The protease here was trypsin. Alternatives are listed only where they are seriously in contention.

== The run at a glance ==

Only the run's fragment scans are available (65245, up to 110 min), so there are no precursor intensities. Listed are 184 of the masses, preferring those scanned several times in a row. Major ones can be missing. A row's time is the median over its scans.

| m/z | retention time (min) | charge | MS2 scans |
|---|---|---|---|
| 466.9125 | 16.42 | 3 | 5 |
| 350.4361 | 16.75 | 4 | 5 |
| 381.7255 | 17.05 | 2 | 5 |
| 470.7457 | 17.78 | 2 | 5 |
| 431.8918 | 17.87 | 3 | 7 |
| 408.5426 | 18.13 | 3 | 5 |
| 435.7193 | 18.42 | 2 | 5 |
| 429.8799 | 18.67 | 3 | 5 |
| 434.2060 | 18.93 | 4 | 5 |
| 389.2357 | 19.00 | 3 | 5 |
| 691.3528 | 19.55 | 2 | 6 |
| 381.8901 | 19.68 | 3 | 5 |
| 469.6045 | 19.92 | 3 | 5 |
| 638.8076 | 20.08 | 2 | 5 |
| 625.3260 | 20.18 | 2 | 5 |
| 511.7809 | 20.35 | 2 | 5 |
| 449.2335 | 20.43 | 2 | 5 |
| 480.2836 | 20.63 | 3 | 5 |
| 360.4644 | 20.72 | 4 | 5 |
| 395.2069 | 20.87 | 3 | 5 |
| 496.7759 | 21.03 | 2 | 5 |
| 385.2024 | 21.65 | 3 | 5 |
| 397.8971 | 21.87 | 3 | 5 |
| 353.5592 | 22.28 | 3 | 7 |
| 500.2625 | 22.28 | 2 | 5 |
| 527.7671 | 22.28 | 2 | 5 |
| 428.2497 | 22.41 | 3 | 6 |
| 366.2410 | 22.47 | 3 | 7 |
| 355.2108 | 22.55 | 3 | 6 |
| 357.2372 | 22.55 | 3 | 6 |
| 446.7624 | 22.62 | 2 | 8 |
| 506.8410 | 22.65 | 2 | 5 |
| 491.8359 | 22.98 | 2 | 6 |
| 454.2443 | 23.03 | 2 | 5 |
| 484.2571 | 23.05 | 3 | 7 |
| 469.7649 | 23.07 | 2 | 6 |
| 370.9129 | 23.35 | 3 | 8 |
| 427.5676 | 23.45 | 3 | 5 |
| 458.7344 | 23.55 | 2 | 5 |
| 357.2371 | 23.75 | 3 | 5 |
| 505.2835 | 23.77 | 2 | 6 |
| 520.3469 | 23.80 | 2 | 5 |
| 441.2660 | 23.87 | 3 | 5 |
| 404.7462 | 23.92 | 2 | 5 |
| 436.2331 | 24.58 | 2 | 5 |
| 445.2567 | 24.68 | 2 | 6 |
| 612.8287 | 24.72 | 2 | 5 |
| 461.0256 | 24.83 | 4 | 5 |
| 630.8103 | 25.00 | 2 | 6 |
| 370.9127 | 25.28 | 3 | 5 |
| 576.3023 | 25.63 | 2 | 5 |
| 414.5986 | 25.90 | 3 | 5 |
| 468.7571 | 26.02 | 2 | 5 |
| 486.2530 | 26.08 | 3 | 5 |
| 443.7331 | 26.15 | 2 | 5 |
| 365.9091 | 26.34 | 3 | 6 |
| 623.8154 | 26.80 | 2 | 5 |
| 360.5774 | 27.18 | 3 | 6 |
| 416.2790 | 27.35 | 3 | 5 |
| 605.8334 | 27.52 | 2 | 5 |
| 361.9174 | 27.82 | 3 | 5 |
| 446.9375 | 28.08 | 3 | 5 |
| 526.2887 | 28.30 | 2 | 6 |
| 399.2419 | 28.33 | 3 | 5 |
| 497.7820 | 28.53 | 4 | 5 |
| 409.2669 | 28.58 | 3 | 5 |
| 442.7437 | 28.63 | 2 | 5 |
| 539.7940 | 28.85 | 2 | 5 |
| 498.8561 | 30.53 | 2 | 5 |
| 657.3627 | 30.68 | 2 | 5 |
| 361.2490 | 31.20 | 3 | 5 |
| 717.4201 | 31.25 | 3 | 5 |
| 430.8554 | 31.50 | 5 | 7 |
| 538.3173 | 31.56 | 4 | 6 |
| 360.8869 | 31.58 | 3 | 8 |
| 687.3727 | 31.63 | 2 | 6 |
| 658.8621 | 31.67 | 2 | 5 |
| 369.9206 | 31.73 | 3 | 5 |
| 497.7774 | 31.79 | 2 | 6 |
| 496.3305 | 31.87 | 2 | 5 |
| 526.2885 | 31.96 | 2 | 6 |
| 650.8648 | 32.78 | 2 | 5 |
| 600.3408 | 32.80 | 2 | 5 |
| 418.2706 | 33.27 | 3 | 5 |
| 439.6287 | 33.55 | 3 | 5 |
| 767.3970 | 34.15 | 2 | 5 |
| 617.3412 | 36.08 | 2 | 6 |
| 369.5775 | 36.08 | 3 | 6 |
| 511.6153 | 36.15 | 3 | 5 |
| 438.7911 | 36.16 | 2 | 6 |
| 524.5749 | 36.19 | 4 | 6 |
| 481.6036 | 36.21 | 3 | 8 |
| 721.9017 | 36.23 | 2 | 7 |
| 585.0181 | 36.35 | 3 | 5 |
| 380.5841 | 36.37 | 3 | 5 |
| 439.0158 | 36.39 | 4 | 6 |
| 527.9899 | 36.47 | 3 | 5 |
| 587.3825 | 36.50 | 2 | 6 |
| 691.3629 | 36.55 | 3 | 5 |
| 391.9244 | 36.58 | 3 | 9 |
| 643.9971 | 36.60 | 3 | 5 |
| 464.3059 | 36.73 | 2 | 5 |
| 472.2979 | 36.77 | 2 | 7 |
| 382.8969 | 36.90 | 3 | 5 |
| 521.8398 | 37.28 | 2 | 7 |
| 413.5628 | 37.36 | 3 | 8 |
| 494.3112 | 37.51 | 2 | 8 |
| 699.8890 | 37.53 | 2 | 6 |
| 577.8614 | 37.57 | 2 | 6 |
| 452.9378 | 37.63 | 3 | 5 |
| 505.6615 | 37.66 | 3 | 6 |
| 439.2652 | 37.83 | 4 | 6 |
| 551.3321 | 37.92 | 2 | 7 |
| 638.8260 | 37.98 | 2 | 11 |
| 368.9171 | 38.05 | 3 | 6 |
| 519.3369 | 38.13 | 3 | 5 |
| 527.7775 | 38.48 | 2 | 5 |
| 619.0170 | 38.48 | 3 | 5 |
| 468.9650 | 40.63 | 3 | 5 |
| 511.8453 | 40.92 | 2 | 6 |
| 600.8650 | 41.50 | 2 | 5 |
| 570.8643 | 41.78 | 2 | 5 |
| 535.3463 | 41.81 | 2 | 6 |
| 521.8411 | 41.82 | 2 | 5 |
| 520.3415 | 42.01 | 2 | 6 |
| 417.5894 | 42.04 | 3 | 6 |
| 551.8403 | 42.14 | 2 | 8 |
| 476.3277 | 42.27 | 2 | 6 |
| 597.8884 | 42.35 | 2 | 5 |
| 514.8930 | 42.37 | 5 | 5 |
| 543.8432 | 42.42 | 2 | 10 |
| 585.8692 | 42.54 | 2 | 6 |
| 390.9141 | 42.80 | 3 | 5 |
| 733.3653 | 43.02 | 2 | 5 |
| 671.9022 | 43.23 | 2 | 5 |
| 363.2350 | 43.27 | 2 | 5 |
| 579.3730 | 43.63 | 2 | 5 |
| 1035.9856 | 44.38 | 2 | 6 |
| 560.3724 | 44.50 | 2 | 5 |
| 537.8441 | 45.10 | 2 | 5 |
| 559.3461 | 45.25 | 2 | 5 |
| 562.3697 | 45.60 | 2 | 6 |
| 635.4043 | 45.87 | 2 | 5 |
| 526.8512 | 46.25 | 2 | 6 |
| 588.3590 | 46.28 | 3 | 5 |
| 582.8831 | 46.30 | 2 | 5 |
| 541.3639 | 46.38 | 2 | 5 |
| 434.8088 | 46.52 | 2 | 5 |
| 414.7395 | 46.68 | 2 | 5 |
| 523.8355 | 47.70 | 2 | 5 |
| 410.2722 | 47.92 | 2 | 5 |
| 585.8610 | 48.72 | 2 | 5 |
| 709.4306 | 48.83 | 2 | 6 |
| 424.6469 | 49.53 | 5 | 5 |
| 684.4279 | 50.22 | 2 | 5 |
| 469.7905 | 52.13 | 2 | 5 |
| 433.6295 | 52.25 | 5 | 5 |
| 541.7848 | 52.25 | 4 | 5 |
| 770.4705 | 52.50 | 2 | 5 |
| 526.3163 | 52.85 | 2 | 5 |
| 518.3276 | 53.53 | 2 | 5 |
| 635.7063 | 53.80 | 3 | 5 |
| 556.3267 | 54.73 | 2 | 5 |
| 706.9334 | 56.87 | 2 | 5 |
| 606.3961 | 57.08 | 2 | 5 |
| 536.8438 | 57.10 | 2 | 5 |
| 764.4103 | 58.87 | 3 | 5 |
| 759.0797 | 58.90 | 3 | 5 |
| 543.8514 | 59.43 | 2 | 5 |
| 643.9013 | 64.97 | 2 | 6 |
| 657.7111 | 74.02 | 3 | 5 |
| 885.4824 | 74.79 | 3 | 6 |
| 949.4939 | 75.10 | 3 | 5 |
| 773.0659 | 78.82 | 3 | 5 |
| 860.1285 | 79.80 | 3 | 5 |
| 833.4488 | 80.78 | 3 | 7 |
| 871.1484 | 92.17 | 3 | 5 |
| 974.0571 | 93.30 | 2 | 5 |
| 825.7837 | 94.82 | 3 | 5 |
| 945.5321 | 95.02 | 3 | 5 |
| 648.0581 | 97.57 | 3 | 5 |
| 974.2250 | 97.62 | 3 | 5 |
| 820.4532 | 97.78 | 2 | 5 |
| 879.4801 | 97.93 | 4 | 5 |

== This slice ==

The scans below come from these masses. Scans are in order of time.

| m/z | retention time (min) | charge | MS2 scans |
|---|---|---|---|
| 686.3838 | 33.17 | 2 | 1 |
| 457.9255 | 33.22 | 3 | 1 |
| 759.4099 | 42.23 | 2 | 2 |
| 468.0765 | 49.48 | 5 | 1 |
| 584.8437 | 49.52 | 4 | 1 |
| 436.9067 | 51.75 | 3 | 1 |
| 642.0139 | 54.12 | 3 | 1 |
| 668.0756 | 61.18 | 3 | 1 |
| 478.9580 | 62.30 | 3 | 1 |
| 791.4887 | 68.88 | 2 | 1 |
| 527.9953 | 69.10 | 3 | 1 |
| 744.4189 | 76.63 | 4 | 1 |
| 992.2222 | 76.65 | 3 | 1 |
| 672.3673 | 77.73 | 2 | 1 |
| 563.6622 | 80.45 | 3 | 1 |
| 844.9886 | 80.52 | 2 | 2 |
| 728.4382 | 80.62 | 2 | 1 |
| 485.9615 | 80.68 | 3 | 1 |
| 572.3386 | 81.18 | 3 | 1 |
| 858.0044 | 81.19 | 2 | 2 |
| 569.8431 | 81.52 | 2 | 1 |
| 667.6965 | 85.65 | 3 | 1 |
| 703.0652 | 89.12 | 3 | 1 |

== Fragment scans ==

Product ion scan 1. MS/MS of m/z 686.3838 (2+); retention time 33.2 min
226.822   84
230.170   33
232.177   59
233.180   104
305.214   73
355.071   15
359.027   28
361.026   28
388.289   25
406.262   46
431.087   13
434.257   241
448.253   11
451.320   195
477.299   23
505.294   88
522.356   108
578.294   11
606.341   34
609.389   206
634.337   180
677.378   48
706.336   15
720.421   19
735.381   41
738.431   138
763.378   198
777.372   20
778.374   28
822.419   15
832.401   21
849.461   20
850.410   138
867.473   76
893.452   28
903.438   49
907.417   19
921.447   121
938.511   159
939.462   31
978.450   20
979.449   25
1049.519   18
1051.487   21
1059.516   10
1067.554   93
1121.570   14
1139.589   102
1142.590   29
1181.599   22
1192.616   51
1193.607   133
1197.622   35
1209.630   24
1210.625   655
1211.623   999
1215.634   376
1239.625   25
Proposed peptides:
#1 [+304.2071]-EAEESAK[+304.2071]: 0.99
Ion assignments:
305.214 → tag ion
406.262 → a1
434.257 → b1
451.320 → y1
477.299 → a2
505.294 → b2
522.356 → y2
606.341 → a3
609.389 → y3
634.337 → b3
677.378 → prec-H2O^2+
720.421 → y4-H2O
735.381 → a4
738.431 → y4
763.378 → b4
822.419 → a5
832.401 → b5-H2O
849.461 → y5-H2O
850.410 → b5
867.473 → y5
893.452 → a6
903.438 → b6-H2O
921.447 → b6
938.511 → y6

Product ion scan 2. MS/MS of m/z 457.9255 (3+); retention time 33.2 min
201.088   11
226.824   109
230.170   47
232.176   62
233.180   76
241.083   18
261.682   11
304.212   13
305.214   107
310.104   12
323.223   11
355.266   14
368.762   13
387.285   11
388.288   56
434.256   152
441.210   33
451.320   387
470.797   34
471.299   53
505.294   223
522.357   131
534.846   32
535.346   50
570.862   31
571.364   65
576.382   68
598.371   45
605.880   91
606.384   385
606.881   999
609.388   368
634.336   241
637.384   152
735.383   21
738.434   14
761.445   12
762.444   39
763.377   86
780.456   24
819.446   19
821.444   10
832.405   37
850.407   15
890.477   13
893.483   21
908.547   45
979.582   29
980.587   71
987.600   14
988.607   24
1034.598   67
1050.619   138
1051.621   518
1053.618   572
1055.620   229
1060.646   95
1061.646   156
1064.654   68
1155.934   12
Same neutral mass as scan 1, in a different charge state and at about the same time. Recurring here: that scan's b2, b3, b4, b5, y1, y2, y3 and y4.
Proposed peptides:
#1 [+304.2071]-EAEESAK[+304.2071]: 0.99
Ion assignments:
261.682 → y2^2+
305.214 → tag ion
434.256 → b1
451.320 → y1
505.294 → b2
522.357 → y2
609.388 → y3
634.336 → b3
735.383 → a4
738.434 → y4
763.377 → b4
832.405 → b5-H2O
850.407 → b5

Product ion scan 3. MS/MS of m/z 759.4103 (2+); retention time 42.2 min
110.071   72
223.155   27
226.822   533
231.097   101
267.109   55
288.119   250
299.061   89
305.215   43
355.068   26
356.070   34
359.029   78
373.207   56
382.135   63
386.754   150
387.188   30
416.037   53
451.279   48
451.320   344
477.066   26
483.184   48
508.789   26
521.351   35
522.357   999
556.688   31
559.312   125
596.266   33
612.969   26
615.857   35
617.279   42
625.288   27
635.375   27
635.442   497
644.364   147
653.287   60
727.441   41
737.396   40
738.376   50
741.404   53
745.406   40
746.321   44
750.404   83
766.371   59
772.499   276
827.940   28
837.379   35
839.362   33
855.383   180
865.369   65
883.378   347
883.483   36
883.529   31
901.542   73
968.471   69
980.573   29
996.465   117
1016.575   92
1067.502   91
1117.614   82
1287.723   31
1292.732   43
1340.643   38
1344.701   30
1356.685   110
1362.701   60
Proposed peptides:
#1 TEGLTDEHIAK[+304.2071]: 0.99
Ion assignments:
110.071 → immonium H
231.097 → b2
267.109 → int EH
288.119 → b3
305.215 → tag ion
382.135 → int DEH
387.188 → int GLTD
451.279 → y5^2+
451.320 → y1
483.184 → int TDEH
508.789 → y6^2+
522.357 → y2
559.312 → y7^2+
615.857 → y8^2+
617.279 → b6
635.442 → y3
644.364 → y9^2+
746.321 → b7
750.404 → prec-H2O^2+
772.499 → y4
855.383 → a8
865.369 → b8-H2O
883.378 → b8
883.529 → y5-H2O
901.542 → y5
968.471 → a9
996.465 → b9
1016.575 → y6
1067.502 → b10
1117.614 → y7
1287.723 → y9

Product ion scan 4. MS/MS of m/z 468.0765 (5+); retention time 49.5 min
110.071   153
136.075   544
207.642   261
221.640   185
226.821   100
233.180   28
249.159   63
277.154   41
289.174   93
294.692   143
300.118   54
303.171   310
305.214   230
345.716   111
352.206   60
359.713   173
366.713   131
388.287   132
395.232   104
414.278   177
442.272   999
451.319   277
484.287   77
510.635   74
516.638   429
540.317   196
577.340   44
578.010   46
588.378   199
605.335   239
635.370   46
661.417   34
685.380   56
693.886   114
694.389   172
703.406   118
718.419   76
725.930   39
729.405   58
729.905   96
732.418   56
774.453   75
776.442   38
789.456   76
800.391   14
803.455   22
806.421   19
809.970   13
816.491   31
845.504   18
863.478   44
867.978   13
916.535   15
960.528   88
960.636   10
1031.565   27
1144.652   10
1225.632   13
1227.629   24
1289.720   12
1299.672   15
Proposed peptides:
#1 [+304.2071]-HYLAPSDK[+304.2071]LDHK[+304.2071]: 0.99
Ion assignments:
110.071 → immonium H
136.075 → immonium Y
221.640 → b1^2+
249.159 → int YL-CO
277.154 → int YL
294.692 → y2^2+
300.118 → int PSD
303.171 → b2^2+
305.214 → tag ion
352.206 → y3^2+
359.713 → b3^2+
395.232 → b4^2+
414.278 → a1
442.272 → b1
451.319 → y1
484.287 → y7^3+
516.638 → y8^3+
540.317 → y9^3+
577.340 → a2
578.010 → y10^3+
588.378 → y2
605.335 → b2
635.370 → int SDK[+304.2071]
661.417 → int DK[+304.2071]L
703.406 → y3
718.419 → b3
725.930 → y7^2+
732.418 → int PSDK[+304.2071]
774.453 → y8^2+
776.442 → int DK[+304.2071]LD
789.456 → b4
809.970 → y9^2+
816.491 → y4
845.504 → int PSDK[+304.2071]L
960.528 → int PSDK[+304.2071]LD

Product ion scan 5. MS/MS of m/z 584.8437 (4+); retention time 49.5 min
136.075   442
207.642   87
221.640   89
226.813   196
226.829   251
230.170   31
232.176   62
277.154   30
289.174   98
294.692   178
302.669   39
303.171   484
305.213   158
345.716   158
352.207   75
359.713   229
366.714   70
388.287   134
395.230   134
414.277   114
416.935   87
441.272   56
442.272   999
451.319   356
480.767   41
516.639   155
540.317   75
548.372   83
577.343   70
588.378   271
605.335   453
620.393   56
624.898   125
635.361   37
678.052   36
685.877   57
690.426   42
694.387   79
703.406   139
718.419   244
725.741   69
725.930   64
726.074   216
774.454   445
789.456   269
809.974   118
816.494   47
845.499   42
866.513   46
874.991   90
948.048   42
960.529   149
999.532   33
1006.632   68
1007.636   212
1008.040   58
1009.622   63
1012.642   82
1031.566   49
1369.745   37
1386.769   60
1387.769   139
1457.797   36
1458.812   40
Same neutral mass as scan 4, at another charge and at about the same time. The peaks in common include that scan's y3, y3^2+, y4, y7^2+, y8^2+, y8^3+, y9^2+ and y9^3+.
Proposed peptides:
#1 [+304.2071]-HYLAPSDK[+304.2071]LDHK[+304.2071]: 0.99
Ion assignments:
136.075 → immonium Y
221.640 → b1^2+
277.154 → int YL
294.692 → y2^2+
303.171 → b2^2+
305.213 → tag ion
352.207 → y3^2+
359.713 → b3^2+
395.230 → b4^2+
414.277 → a1
416.935 → y5^3+
442.272 → b1
451.319 → y1
516.639 → y8^3+
540.317 → y9^3+
577.343 → a2
588.378 → y2
605.335 → b2
624.898 → y5^2+
690.426 → a3
703.406 → y3
718.419 → b3
725.930 → y7^2+
774.454 → y8^2+
789.456 → b4
809.974 → y9^2+
816.494 → y4
845.499 → int PSDK[+304.2071]L
866.513 → y10^2+
874.991 → b10^2+
948.048 → y11^2+
960.529 → int PSDK[+304.2071]LD

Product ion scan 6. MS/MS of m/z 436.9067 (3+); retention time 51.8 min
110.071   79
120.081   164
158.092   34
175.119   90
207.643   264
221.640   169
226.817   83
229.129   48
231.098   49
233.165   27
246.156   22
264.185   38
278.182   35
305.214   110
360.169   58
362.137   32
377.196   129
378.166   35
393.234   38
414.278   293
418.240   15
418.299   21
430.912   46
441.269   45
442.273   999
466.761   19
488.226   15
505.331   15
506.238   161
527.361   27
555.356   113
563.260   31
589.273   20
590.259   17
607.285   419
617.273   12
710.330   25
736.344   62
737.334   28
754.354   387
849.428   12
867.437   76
Proposed peptides:
#1 [+304.2071]-HIFTEMAR: 0.99
Ion assignments:
110.071 → immonium H
120.081 → immonium F
158.092 → y1-NH3
175.119 → y1
221.640 → b1^2+
229.129 → y2-NH3
231.098 → int TE
246.156 → y2
278.182 → b2^2+
305.214 → tag ion
360.169 → y3-NH3
362.137 → int TEM
377.196 → y3
378.166 → int FTE
393.234 → b4-H2O^2+
414.278 → a1
442.273 → b1
466.761 → b5^2+
488.226 → y4-H2O
506.238 → y4
527.361 → a2
555.356 → b2
589.273 → y5-H2O
590.259 → y5-NH3
607.285 → y5
736.344 → y6-H2O
737.334 → y6-NH3
754.354 → y6
849.428 → y7-H2O
867.437 → y7

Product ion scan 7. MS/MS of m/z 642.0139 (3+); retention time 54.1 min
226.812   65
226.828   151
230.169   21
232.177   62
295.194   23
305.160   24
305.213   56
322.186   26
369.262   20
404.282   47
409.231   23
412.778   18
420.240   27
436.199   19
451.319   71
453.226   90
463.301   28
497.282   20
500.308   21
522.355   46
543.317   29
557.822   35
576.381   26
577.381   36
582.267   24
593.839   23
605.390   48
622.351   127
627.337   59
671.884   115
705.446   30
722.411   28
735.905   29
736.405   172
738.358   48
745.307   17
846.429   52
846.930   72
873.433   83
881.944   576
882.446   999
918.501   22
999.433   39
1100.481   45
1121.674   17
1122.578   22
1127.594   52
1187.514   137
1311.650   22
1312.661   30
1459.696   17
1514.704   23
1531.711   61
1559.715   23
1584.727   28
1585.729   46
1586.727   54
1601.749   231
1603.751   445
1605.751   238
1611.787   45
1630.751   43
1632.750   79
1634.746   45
Proposed peptides:
#1 [+304.2071]-K[+304.2071]STC[+57.0215]TGVEMFR: 0.99
Ion assignments:
305.160 → y2-NH3
305.213 → tag ion
322.186 → y2
369.262 → b1^2+
412.778 → b2^2+
436.199 → y3-NH3
453.226 → y3
463.301 → b3^2+
543.317 → b4^2+
582.267 → y4
593.839 → b5^2+
622.351 → b6^2+
671.884 → b7^2+
736.405 → b8^2+
738.358 → y6
999.433 → y8
1100.481 → y9
1187.514 → y10

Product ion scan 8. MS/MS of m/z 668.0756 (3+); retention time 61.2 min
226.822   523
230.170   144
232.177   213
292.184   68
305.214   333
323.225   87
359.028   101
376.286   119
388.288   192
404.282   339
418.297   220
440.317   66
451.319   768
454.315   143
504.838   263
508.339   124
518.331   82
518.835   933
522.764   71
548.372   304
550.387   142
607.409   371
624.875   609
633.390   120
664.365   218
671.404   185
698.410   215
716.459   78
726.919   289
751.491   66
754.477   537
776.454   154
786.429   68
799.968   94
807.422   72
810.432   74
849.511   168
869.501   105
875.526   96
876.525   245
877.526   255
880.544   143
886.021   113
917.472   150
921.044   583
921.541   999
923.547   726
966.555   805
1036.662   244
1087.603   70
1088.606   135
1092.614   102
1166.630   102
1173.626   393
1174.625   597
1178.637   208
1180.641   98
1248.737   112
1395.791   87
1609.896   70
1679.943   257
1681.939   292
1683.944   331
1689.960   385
Proposed peptides:
#1 [+304.2071]-VK[+304.2071]AEPDFGVK[+304.2071]: 0.99
Ion assignments:
305.214 → tag ion
376.286 → a1
404.282 → b1
451.319 → y1
454.315 → b3^2+
518.835 → b4^2+
550.387 → y2
607.409 → y3
624.875 → b6^2+
633.390 → int K[+304.2071]AE
698.410 → b7^2+
726.919 → b8^2+
754.477 → y4
776.454 → b9^2+
799.968 → y9^2+
869.501 → y5
966.555 → y6
1036.662 → b4
1166.630 → y8
1248.737 → b6

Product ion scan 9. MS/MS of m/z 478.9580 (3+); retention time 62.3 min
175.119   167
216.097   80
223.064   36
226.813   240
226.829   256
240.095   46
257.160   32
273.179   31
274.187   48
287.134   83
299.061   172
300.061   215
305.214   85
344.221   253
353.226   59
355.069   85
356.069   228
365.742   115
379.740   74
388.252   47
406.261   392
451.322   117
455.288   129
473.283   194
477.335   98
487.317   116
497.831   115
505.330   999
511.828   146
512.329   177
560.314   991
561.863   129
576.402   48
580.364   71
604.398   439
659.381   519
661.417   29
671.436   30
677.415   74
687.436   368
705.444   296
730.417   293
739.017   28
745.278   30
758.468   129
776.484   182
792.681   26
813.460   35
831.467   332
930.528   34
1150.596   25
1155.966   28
Proposed peptides:
#1 [+304.2071]-TVVTAVSQAVR: 0.99
Ion assignments:
175.119 → y1
216.097 → int SQ
257.160 → y2-NH3
274.187 → y2
287.134 → int SQA
305.214 → tag ion
406.261 → b1
473.283 → y4
477.335 → a2
487.317 → b2-H2O
505.330 → b2
560.314 → y5
576.402 → a3
604.398 → b3
659.381 → y6
687.436 → b4-H2O
705.444 → b4
730.417 → y7
758.468 → b5-H2O
776.484 → b5
813.460 → y8-H2O
831.467 → y8
930.528 → y9

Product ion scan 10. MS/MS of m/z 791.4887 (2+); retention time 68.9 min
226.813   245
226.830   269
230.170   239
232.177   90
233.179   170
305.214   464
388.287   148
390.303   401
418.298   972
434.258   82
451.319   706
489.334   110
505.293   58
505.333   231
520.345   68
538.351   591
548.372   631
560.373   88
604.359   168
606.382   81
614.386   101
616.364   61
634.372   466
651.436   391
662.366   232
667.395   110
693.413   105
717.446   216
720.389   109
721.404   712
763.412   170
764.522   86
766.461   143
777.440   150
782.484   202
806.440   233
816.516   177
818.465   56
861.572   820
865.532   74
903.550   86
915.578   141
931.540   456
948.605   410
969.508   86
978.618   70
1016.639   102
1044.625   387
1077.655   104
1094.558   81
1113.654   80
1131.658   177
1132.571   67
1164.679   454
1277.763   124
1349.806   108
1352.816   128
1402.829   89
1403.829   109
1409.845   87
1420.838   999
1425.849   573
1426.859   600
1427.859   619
Proposed peptides:
#1 [+304.2071]-ISESPLLSK[+304.2071]: 0.99
Ion assignments:
305.214 → tag ion
390.303 → a1
418.298 → b1
451.319 → y1
505.333 → b2
520.345 → y2-H2O
538.351 → y2
606.382 → a3
616.364 → b3-H2O
634.372 → b3
651.436 → y3
693.413 → a4
721.404 → b4
764.522 → y4
782.484 → prec-H2O^2+
861.572 → y5
903.550 → a6
931.540 → b6
948.605 → y6
1044.625 → b7
1077.655 → y7
1113.654 → b8-H2O
1131.658 → b8
1164.679 → y8

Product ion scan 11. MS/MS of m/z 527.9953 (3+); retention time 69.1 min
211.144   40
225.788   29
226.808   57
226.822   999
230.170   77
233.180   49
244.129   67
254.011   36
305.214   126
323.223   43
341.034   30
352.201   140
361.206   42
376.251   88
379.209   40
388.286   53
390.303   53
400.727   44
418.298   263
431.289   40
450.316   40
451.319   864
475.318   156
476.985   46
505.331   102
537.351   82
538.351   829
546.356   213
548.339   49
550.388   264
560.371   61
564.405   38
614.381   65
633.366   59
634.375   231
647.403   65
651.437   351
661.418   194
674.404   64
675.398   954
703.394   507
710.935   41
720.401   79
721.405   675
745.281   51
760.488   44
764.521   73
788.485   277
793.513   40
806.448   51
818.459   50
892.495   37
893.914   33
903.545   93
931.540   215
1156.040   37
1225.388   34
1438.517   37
The same neutral mass as scan 10, at another charge and at about the same time. The peaks in common include that scan's b2, b3, b4, b6, y1, y2, y3 and y4.
Proposed peptides:
#1 [+304.2071]-ISESPLLSK[+304.2071]: 0.99
Ion assignments:
211.144 → int PL
305.214 → tag ion
390.303 → a1
418.298 → b1
431.289 → y5^2+
451.319 → y1
505.331 → b2
538.351 → y2
634.375 → b3
651.437 → y3
703.394 → b4-H2O
721.405 → b4
764.521 → y4
818.459 → b5
903.545 → a6
931.540 → b6

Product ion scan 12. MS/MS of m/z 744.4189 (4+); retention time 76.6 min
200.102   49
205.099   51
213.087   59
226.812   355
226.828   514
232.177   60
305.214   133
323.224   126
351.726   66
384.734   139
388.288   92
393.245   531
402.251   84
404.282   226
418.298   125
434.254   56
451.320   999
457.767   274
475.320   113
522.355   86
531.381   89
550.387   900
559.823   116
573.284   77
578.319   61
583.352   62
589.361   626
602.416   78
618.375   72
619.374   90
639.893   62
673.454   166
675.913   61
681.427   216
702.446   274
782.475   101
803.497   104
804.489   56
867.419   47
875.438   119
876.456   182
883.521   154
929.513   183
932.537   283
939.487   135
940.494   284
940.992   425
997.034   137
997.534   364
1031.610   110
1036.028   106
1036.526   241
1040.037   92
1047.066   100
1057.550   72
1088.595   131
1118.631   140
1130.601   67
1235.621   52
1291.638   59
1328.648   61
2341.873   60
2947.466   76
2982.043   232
Proposed peptides:
#1 [+304.2071]-VANLTEVSPGINHDQIVTTMVK[+304.2071]: 0.99
Ion assignments:
305.214 → tag ion
404.282 → b1
451.320 → y1
475.320 → b2
550.387 → y2
589.361 → b3
681.427 → y3
702.446 → b4
782.475 → y4
803.497 → b5
876.456 → b14^2+
883.521 → y5
932.537 → b6
940.494 → b15^2+
940.992 → b15^2+ 13C
997.034 → b16^2+
1031.610 → b7
1118.631 → b8

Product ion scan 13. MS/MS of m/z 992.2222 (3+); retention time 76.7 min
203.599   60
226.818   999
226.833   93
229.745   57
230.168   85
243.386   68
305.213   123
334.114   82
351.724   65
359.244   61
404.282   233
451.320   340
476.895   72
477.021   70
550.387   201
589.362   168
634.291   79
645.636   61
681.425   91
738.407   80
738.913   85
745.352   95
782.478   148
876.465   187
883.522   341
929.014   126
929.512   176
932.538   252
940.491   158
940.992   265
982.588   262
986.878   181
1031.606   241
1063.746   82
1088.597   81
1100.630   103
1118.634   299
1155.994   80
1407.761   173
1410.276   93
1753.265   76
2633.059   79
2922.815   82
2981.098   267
The same neutral mass as scan 12, in a different charge state and at about the same time. Shared peaks include scan 12's b8, b14^2+, b15^2+, y1, y2, y3, y4 and y5.
Proposed peptides:
#1 [+304.2071]-VANLTEVSPGINHDQIVTTMVK[+304.2071]: 0.99
Ion assignments:
305.213 → tag ion
404.282 → b1
451.320 → y1
550.387 → y2
589.362 → b3
634.291 → int PGINHD
681.425 → y3
738.407 → y10^2+
738.913 → y10^2+ 13C
782.478 → y4
876.465 → b14^2+
883.522 → y5
929.014 → y14^2+
929.512 → y14^2+ 13C
932.538 → b6
940.491 → b15^2+
940.992 → b15^2+ 13C
982.588 → y6
1031.606 → b7
1088.597 → b18-NH3^2+
1100.630 → b8-H2O
1118.634 → b8

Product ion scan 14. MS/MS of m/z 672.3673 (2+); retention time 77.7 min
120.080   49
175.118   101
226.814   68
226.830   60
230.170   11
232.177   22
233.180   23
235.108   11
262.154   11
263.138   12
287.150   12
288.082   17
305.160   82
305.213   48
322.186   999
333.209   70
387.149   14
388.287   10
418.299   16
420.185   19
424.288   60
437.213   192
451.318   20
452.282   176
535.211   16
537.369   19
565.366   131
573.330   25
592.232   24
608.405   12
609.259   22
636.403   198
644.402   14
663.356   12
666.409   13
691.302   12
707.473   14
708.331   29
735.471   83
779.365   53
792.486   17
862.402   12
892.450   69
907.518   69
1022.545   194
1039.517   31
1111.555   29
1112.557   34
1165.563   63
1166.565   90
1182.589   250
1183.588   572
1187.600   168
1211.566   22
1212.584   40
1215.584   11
Proposed peptides:
#1 [+304.2071]-FLAVGDDFR: 0.99
Ion assignments:
120.080 → immonium F
175.118 → y1
288.082 → int GDD
305.160 → y2-NH3
305.213 → tag ion
322.186 → y2
387.149 → int VGDD
420.185 → y3-NH3
424.288 → a1
437.213 → y3
452.282 → b1
535.211 → y4-NH3
537.369 → a2
565.366 → b2
592.232 → y5-NH3
608.405 → a3
609.259 → y5
636.403 → b3
663.356 → prec-H2O^2+
691.302 → y6-NH3
707.473 → a4
708.331 → y6
735.471 → b4
779.365 → y7
792.486 → b5
892.450 → y8
907.518 → b6
1022.545 → b7

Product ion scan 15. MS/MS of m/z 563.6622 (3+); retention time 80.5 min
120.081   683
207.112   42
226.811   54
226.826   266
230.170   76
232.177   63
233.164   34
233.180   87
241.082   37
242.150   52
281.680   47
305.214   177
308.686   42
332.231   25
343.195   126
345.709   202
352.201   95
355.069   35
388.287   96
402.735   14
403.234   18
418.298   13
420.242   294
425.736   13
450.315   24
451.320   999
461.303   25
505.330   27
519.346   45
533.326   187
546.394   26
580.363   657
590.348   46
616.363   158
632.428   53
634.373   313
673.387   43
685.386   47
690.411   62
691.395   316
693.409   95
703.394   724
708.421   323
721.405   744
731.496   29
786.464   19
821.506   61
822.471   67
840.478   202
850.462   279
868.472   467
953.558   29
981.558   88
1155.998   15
Proposed peptides:
#1 [+304.2071]-DLTSFLQEK[+304.2071]: 0.99
Ion assignments:
120.081 → immonium F
242.150 → int LQ
281.680 → y2-H2O^2+
305.214 → tag ion
345.709 → y3-H2O^2+
420.242 → b1
451.320 → y1
505.330 → a2
533.326 → b2
580.363 → y2
616.363 → b3-H2O
634.373 → b3
690.411 → y3-H2O
691.395 → y3-NH3
693.409 → a4
703.394 → b4-H2O
708.421 → y3
721.405 → b4
821.506 → y4
840.478 → a5
850.462 → b5-H2O
868.472 → b5
953.558 → a6
981.558 → b6

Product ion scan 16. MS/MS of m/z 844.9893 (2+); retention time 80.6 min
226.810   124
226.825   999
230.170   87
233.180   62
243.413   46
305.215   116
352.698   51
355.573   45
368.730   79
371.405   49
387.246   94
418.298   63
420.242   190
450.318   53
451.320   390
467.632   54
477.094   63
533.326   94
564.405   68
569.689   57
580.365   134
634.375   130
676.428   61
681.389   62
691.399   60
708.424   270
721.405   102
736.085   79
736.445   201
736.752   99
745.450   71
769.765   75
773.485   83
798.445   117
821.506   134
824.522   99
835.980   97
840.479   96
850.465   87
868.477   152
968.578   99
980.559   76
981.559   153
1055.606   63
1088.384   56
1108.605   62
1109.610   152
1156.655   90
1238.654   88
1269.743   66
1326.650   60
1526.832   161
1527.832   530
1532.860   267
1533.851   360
Same neutral mass as scan 15, at another charge and at about the same time. Recurring here: scan 15's b3, b4, b5, b6, y1, y2, y3 and y4.
Proposed peptides:
#1 [+304.2071]-DLTSFLQEK[+304.2071]: 0.99
Ion assignments:
305.215 → tag ion
420.242 → b1
451.320 → y1
533.326 → b2
580.365 → y2
634.375 → b3
691.399 → y3-NH3
708.424 → y3
721.405 → b4
821.506 → y4
835.980 → prec-H2O^2+
840.479 → a5
850.465 → b5-H2O
868.477 → b5
968.578 → y5
981.559 → b6
1055.606 → y6
1109.610 → b7
1156.655 → y7
1238.654 → b8
1269.743 → y8

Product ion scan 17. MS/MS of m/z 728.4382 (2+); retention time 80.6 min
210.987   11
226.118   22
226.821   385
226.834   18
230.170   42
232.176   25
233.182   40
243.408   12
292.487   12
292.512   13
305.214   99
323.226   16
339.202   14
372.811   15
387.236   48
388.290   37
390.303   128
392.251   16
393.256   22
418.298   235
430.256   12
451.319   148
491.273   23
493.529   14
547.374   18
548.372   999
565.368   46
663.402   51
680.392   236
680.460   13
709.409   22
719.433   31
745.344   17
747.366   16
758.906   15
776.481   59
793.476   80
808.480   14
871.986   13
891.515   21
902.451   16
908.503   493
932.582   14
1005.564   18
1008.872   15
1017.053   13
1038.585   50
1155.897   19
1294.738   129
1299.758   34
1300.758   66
Proposed peptides:
#1 [+304.2071]-IFDLDPK[+304.2071]: 0.99
Ion assignments:
305.214 → tag ion
390.303 → a1
418.298 → b1
451.319 → y1
548.372 → y2
565.368 → b2
663.402 → y3
680.392 → b3
719.433 → prec-H2O^2+
776.481 → y4
793.476 → b4
891.515 → y5
908.503 → b5
1005.564 → b6
1038.585 → y6

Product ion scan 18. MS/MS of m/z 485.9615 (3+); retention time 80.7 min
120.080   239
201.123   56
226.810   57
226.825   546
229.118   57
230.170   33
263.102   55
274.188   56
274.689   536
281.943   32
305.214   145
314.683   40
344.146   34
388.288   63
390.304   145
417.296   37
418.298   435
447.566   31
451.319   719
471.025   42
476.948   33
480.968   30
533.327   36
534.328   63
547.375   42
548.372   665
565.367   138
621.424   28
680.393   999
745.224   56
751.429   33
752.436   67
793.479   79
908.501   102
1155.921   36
Same neutral mass as scan 17, at another charge and at about the same time. Shared peaks include that scan's b1, b2, b3, b4, b5, y1 and y2.
Proposed peptides:
#1 [+304.2071]-IFDLDPK[+304.2071]: 0.98
Ion assignments:
120.080 → immonium F
201.123 → int DL-CO
229.118 → int DL
263.102 → int FD
274.689 → y2^2+
305.214 → tag ion
344.146 → int DLD
390.304 → a1
418.298 → b1
451.319 → y1
548.372 → y2
565.367 → b2
680.393 → b3
793.479 → b4
908.501 → b5

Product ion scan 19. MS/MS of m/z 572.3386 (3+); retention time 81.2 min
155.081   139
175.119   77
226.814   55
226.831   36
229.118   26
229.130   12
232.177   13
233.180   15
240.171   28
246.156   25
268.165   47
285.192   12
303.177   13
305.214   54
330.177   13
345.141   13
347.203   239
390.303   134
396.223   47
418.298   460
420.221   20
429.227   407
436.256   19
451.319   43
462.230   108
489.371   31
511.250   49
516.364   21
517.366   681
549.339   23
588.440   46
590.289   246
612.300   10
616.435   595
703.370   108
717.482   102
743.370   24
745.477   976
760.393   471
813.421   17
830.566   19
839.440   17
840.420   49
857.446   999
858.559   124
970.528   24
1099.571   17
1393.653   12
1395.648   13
Proposed peptides:
#1 [+304.2071]-IVVELPGIQDTAR: 0.99
Ion assignments:
155.081 → int PG
175.119 → y1
229.118 → int VE
229.130 → y2-NH3
246.156 → y2
268.165 → int LPG
305.214 → tag ion
330.177 → y3-NH3
345.141 → int QDT
347.203 → y3
390.303 → a1
396.223 → int PGIQ
418.298 → b1
420.221 → y8-H2O^2+
429.227 → y8^2+
462.230 → y4
489.371 → a2
511.250 → int PGIQD
517.366 → b2
588.440 → a3
590.289 → y5
612.300 → int PGIQDT
616.435 → b3
703.370 → y6
717.482 → a4
743.370 → y7-NH3
745.477 → b4
760.393 → y7
830.566 → a5
839.440 → y8-H2O
840.420 → y8-NH3
857.446 → y8
858.559 → b5
970.528 → y9
1099.571 → y10

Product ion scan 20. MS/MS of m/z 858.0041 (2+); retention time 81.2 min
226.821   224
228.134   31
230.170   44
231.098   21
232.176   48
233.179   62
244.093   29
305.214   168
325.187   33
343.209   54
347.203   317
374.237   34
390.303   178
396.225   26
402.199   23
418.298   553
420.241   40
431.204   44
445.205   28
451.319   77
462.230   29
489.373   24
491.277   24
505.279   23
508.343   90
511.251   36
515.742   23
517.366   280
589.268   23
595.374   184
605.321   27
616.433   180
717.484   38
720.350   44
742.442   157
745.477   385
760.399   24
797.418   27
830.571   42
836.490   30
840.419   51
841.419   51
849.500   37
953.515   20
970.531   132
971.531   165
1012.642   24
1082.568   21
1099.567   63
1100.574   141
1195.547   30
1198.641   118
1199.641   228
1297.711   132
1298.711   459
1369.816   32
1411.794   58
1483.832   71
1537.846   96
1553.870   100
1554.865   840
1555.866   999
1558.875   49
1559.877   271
Same neutral mass as scan 19, at another charge and at about the same time. Recurring here: that scan's b2, b3, b4, y3, y4, y7, y9 and y10.
Proposed peptides:
#1 [+304.2071]-IVVELPGIQDTAR: 0.99
Ion assignments:
305.214 → tag ion
347.203 → y3
390.303 → a1
396.225 → int PGIQ
418.298 → b1
445.205 → y4-NH3
462.230 → y4
489.373 → a2
511.251 → int PGIQD
517.366 → b2
616.433 → b3
717.484 → a4
745.477 → b4
760.399 → y7
840.419 → y8-NH3
841.419 → y8-NH3 13C
849.500 → prec-NH3^2+
970.531 → y9
1012.642 → b7
1099.567 → y10
1198.641 → y11
1297.711 → y12

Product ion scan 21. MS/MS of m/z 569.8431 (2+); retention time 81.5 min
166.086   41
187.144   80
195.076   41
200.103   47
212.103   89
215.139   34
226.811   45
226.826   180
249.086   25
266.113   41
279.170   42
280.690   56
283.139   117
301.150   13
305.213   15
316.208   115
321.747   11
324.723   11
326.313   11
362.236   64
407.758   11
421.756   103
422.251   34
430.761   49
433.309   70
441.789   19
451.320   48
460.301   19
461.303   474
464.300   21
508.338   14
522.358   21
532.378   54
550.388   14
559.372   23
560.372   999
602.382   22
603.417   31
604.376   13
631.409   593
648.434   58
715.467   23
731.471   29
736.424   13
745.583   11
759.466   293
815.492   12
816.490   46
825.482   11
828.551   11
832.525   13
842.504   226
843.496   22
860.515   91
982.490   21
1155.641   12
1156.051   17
Proposed peptides:
#1 [+304.2071]-GVVAQTLF: 0.99
Ion assignments:
166.086 → y1
187.144 → int TL-CO
200.103 → int AQ
215.139 → int TL
279.170 → y2
283.139 → int AQT-H2O
301.150 → int AQT
305.213 → tag ion
362.236 → b1
433.309 → a2
461.303 → b2
532.378 → a3
560.372 → b3
603.417 → a4
631.409 → b4
731.471 → a5
759.466 → b5
832.525 → a6
842.504 → b6-H2O
843.496 → b6-NH3
860.515 → b6

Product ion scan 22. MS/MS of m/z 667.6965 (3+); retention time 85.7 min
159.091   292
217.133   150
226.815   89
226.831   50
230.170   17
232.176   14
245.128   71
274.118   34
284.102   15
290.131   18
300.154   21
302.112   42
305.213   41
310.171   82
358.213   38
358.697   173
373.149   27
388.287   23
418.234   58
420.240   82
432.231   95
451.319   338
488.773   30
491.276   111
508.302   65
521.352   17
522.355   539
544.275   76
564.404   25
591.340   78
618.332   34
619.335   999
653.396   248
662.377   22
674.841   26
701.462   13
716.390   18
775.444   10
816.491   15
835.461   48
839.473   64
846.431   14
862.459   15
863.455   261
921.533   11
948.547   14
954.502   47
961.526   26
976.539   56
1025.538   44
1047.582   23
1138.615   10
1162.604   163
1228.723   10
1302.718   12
Proposed peptides:
#1 [+304.2071]-DAQPFIADWMAK[+304.2071]: 0.99
Ion assignments:
159.091 → immonium W
217.133 → int PF-CO
245.128 → int PF
274.118 → int DW-CO
300.154 → int IAD
302.112 → int DW
305.213 → tag ion
358.213 → int PFI
373.149 → int ADW
420.240 → b1
451.319 → y1
491.276 → b2
522.355 → y2
544.275 → int PFIAD
591.340 → a3
619.335 → b3
653.396 → y3
716.390 → b4
835.461 → a5
839.473 → y4
846.431 → b5-NH3
863.455 → b5
948.547 → a6
954.502 → y5
976.539 → b6
1025.538 → y6
1047.582 → b7
1138.615 → y7
1162.604 → b8

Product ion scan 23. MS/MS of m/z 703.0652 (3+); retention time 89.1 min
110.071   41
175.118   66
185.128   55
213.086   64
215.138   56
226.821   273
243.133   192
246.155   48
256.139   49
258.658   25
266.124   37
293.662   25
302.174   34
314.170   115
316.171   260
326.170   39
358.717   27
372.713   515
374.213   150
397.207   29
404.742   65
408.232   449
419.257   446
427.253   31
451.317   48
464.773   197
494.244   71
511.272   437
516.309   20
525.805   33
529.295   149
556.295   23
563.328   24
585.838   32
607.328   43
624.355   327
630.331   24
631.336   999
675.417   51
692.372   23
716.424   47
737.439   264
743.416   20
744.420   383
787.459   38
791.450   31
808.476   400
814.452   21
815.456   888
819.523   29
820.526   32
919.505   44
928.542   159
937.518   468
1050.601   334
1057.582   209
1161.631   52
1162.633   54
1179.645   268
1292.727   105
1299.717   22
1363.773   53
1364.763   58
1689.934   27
Proposed peptides:
#1 [+304.2071]-NPDLALELEALLHQAR: 0.99
Ion assignments:
110.071 → immonium H
175.118 → y1
185.128 → int LA
213.086 → int PD
215.138 → int LE-CO
243.133 → int LE
246.155 → y2
256.139 → y4^2+
266.124 → int HQ
314.170 → int ALE
326.170 → int PDL
374.213 → y3
397.207 → int PDLA
404.742 → y7^2+
419.257 → b1
427.253 → int LALE
494.244 → y4-NH3
511.272 → y4
516.309 → b2
525.805 → y9^2+
607.328 → y5-NH3
624.355 → y5
631.336 → b3
716.424 → a4
737.439 → y6
744.420 → b4
787.459 → a5
791.450 → y7-NH3
808.476 → y7
815.456 → b5
919.505 → y8-H2O
928.542 → b6
937.518 → y8
1050.601 → y9
1057.582 → b7
1161.631 → y10-H2O
1162.633 → y10-H2O 13C
1179.645 → y10
1292.727 → y11
1299.717 → b9
1363.773 → y12

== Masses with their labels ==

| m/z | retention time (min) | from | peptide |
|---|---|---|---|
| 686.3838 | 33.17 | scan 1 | [+304.2071]-EAEESAK[+304.2071] |
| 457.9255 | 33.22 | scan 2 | [+304.2071]-EAEESAK[+304.2071] |
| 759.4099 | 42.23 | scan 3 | TEGLTDEHIAK[+304.2071] |
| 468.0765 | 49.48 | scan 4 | [+304.2071]-HYLAPSDK[+304.2071]LDHK[+304.2071] |
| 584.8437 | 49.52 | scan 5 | [+304.2071]-HYLAPSDK[+304.2071]LDHK[+304.2071] |
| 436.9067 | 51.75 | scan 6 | [+304.2071]-HIFTEMAR |
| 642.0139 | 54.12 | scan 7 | [+304.2071]-K[+304.2071]STC[+57.0215]TGVEMFR |
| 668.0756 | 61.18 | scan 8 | [+304.2071]-VK[+304.2071]AEPDFGVK[+304.2071] |
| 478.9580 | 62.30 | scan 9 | [+304.2071]-TVVTAVSQAVR |
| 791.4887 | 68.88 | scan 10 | [+304.2071]-ISESPLLSK[+304.2071] |
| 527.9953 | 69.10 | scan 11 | [+304.2071]-ISESPLLSK[+304.2071] |
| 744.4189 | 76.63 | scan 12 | [+304.2071]-VANLTEVSPGINHDQIVTTMVK[+304.2071] |
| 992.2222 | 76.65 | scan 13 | [+304.2071]-VANLTEVSPGINHDQIVTTMVK[+304.2071] |
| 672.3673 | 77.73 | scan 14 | [+304.2071]-FLAVGDDFR |
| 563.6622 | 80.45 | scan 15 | [+304.2071]-DLTSFLQEK[+304.2071] |
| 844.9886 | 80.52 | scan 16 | [+304.2071]-DLTSFLQEK[+304.2071] |
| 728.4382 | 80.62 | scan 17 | [+304.2071]-IFDLDPK[+304.2071] |
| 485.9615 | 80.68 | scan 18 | [+304.2071]-IFDLDPK[+304.2071] |
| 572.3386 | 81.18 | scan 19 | [+304.2071]-IVVELPGIQDTAR |
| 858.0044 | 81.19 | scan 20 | [+304.2071]-IVVELPGIQDTAR |
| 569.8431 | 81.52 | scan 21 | [+304.2071]-GVVAQTLF |
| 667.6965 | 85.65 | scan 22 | [+304.2071]-DAQPFIADWMAK[+304.2071] |
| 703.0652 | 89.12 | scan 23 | [+304.2071]-NPDLALELEALLHQAR |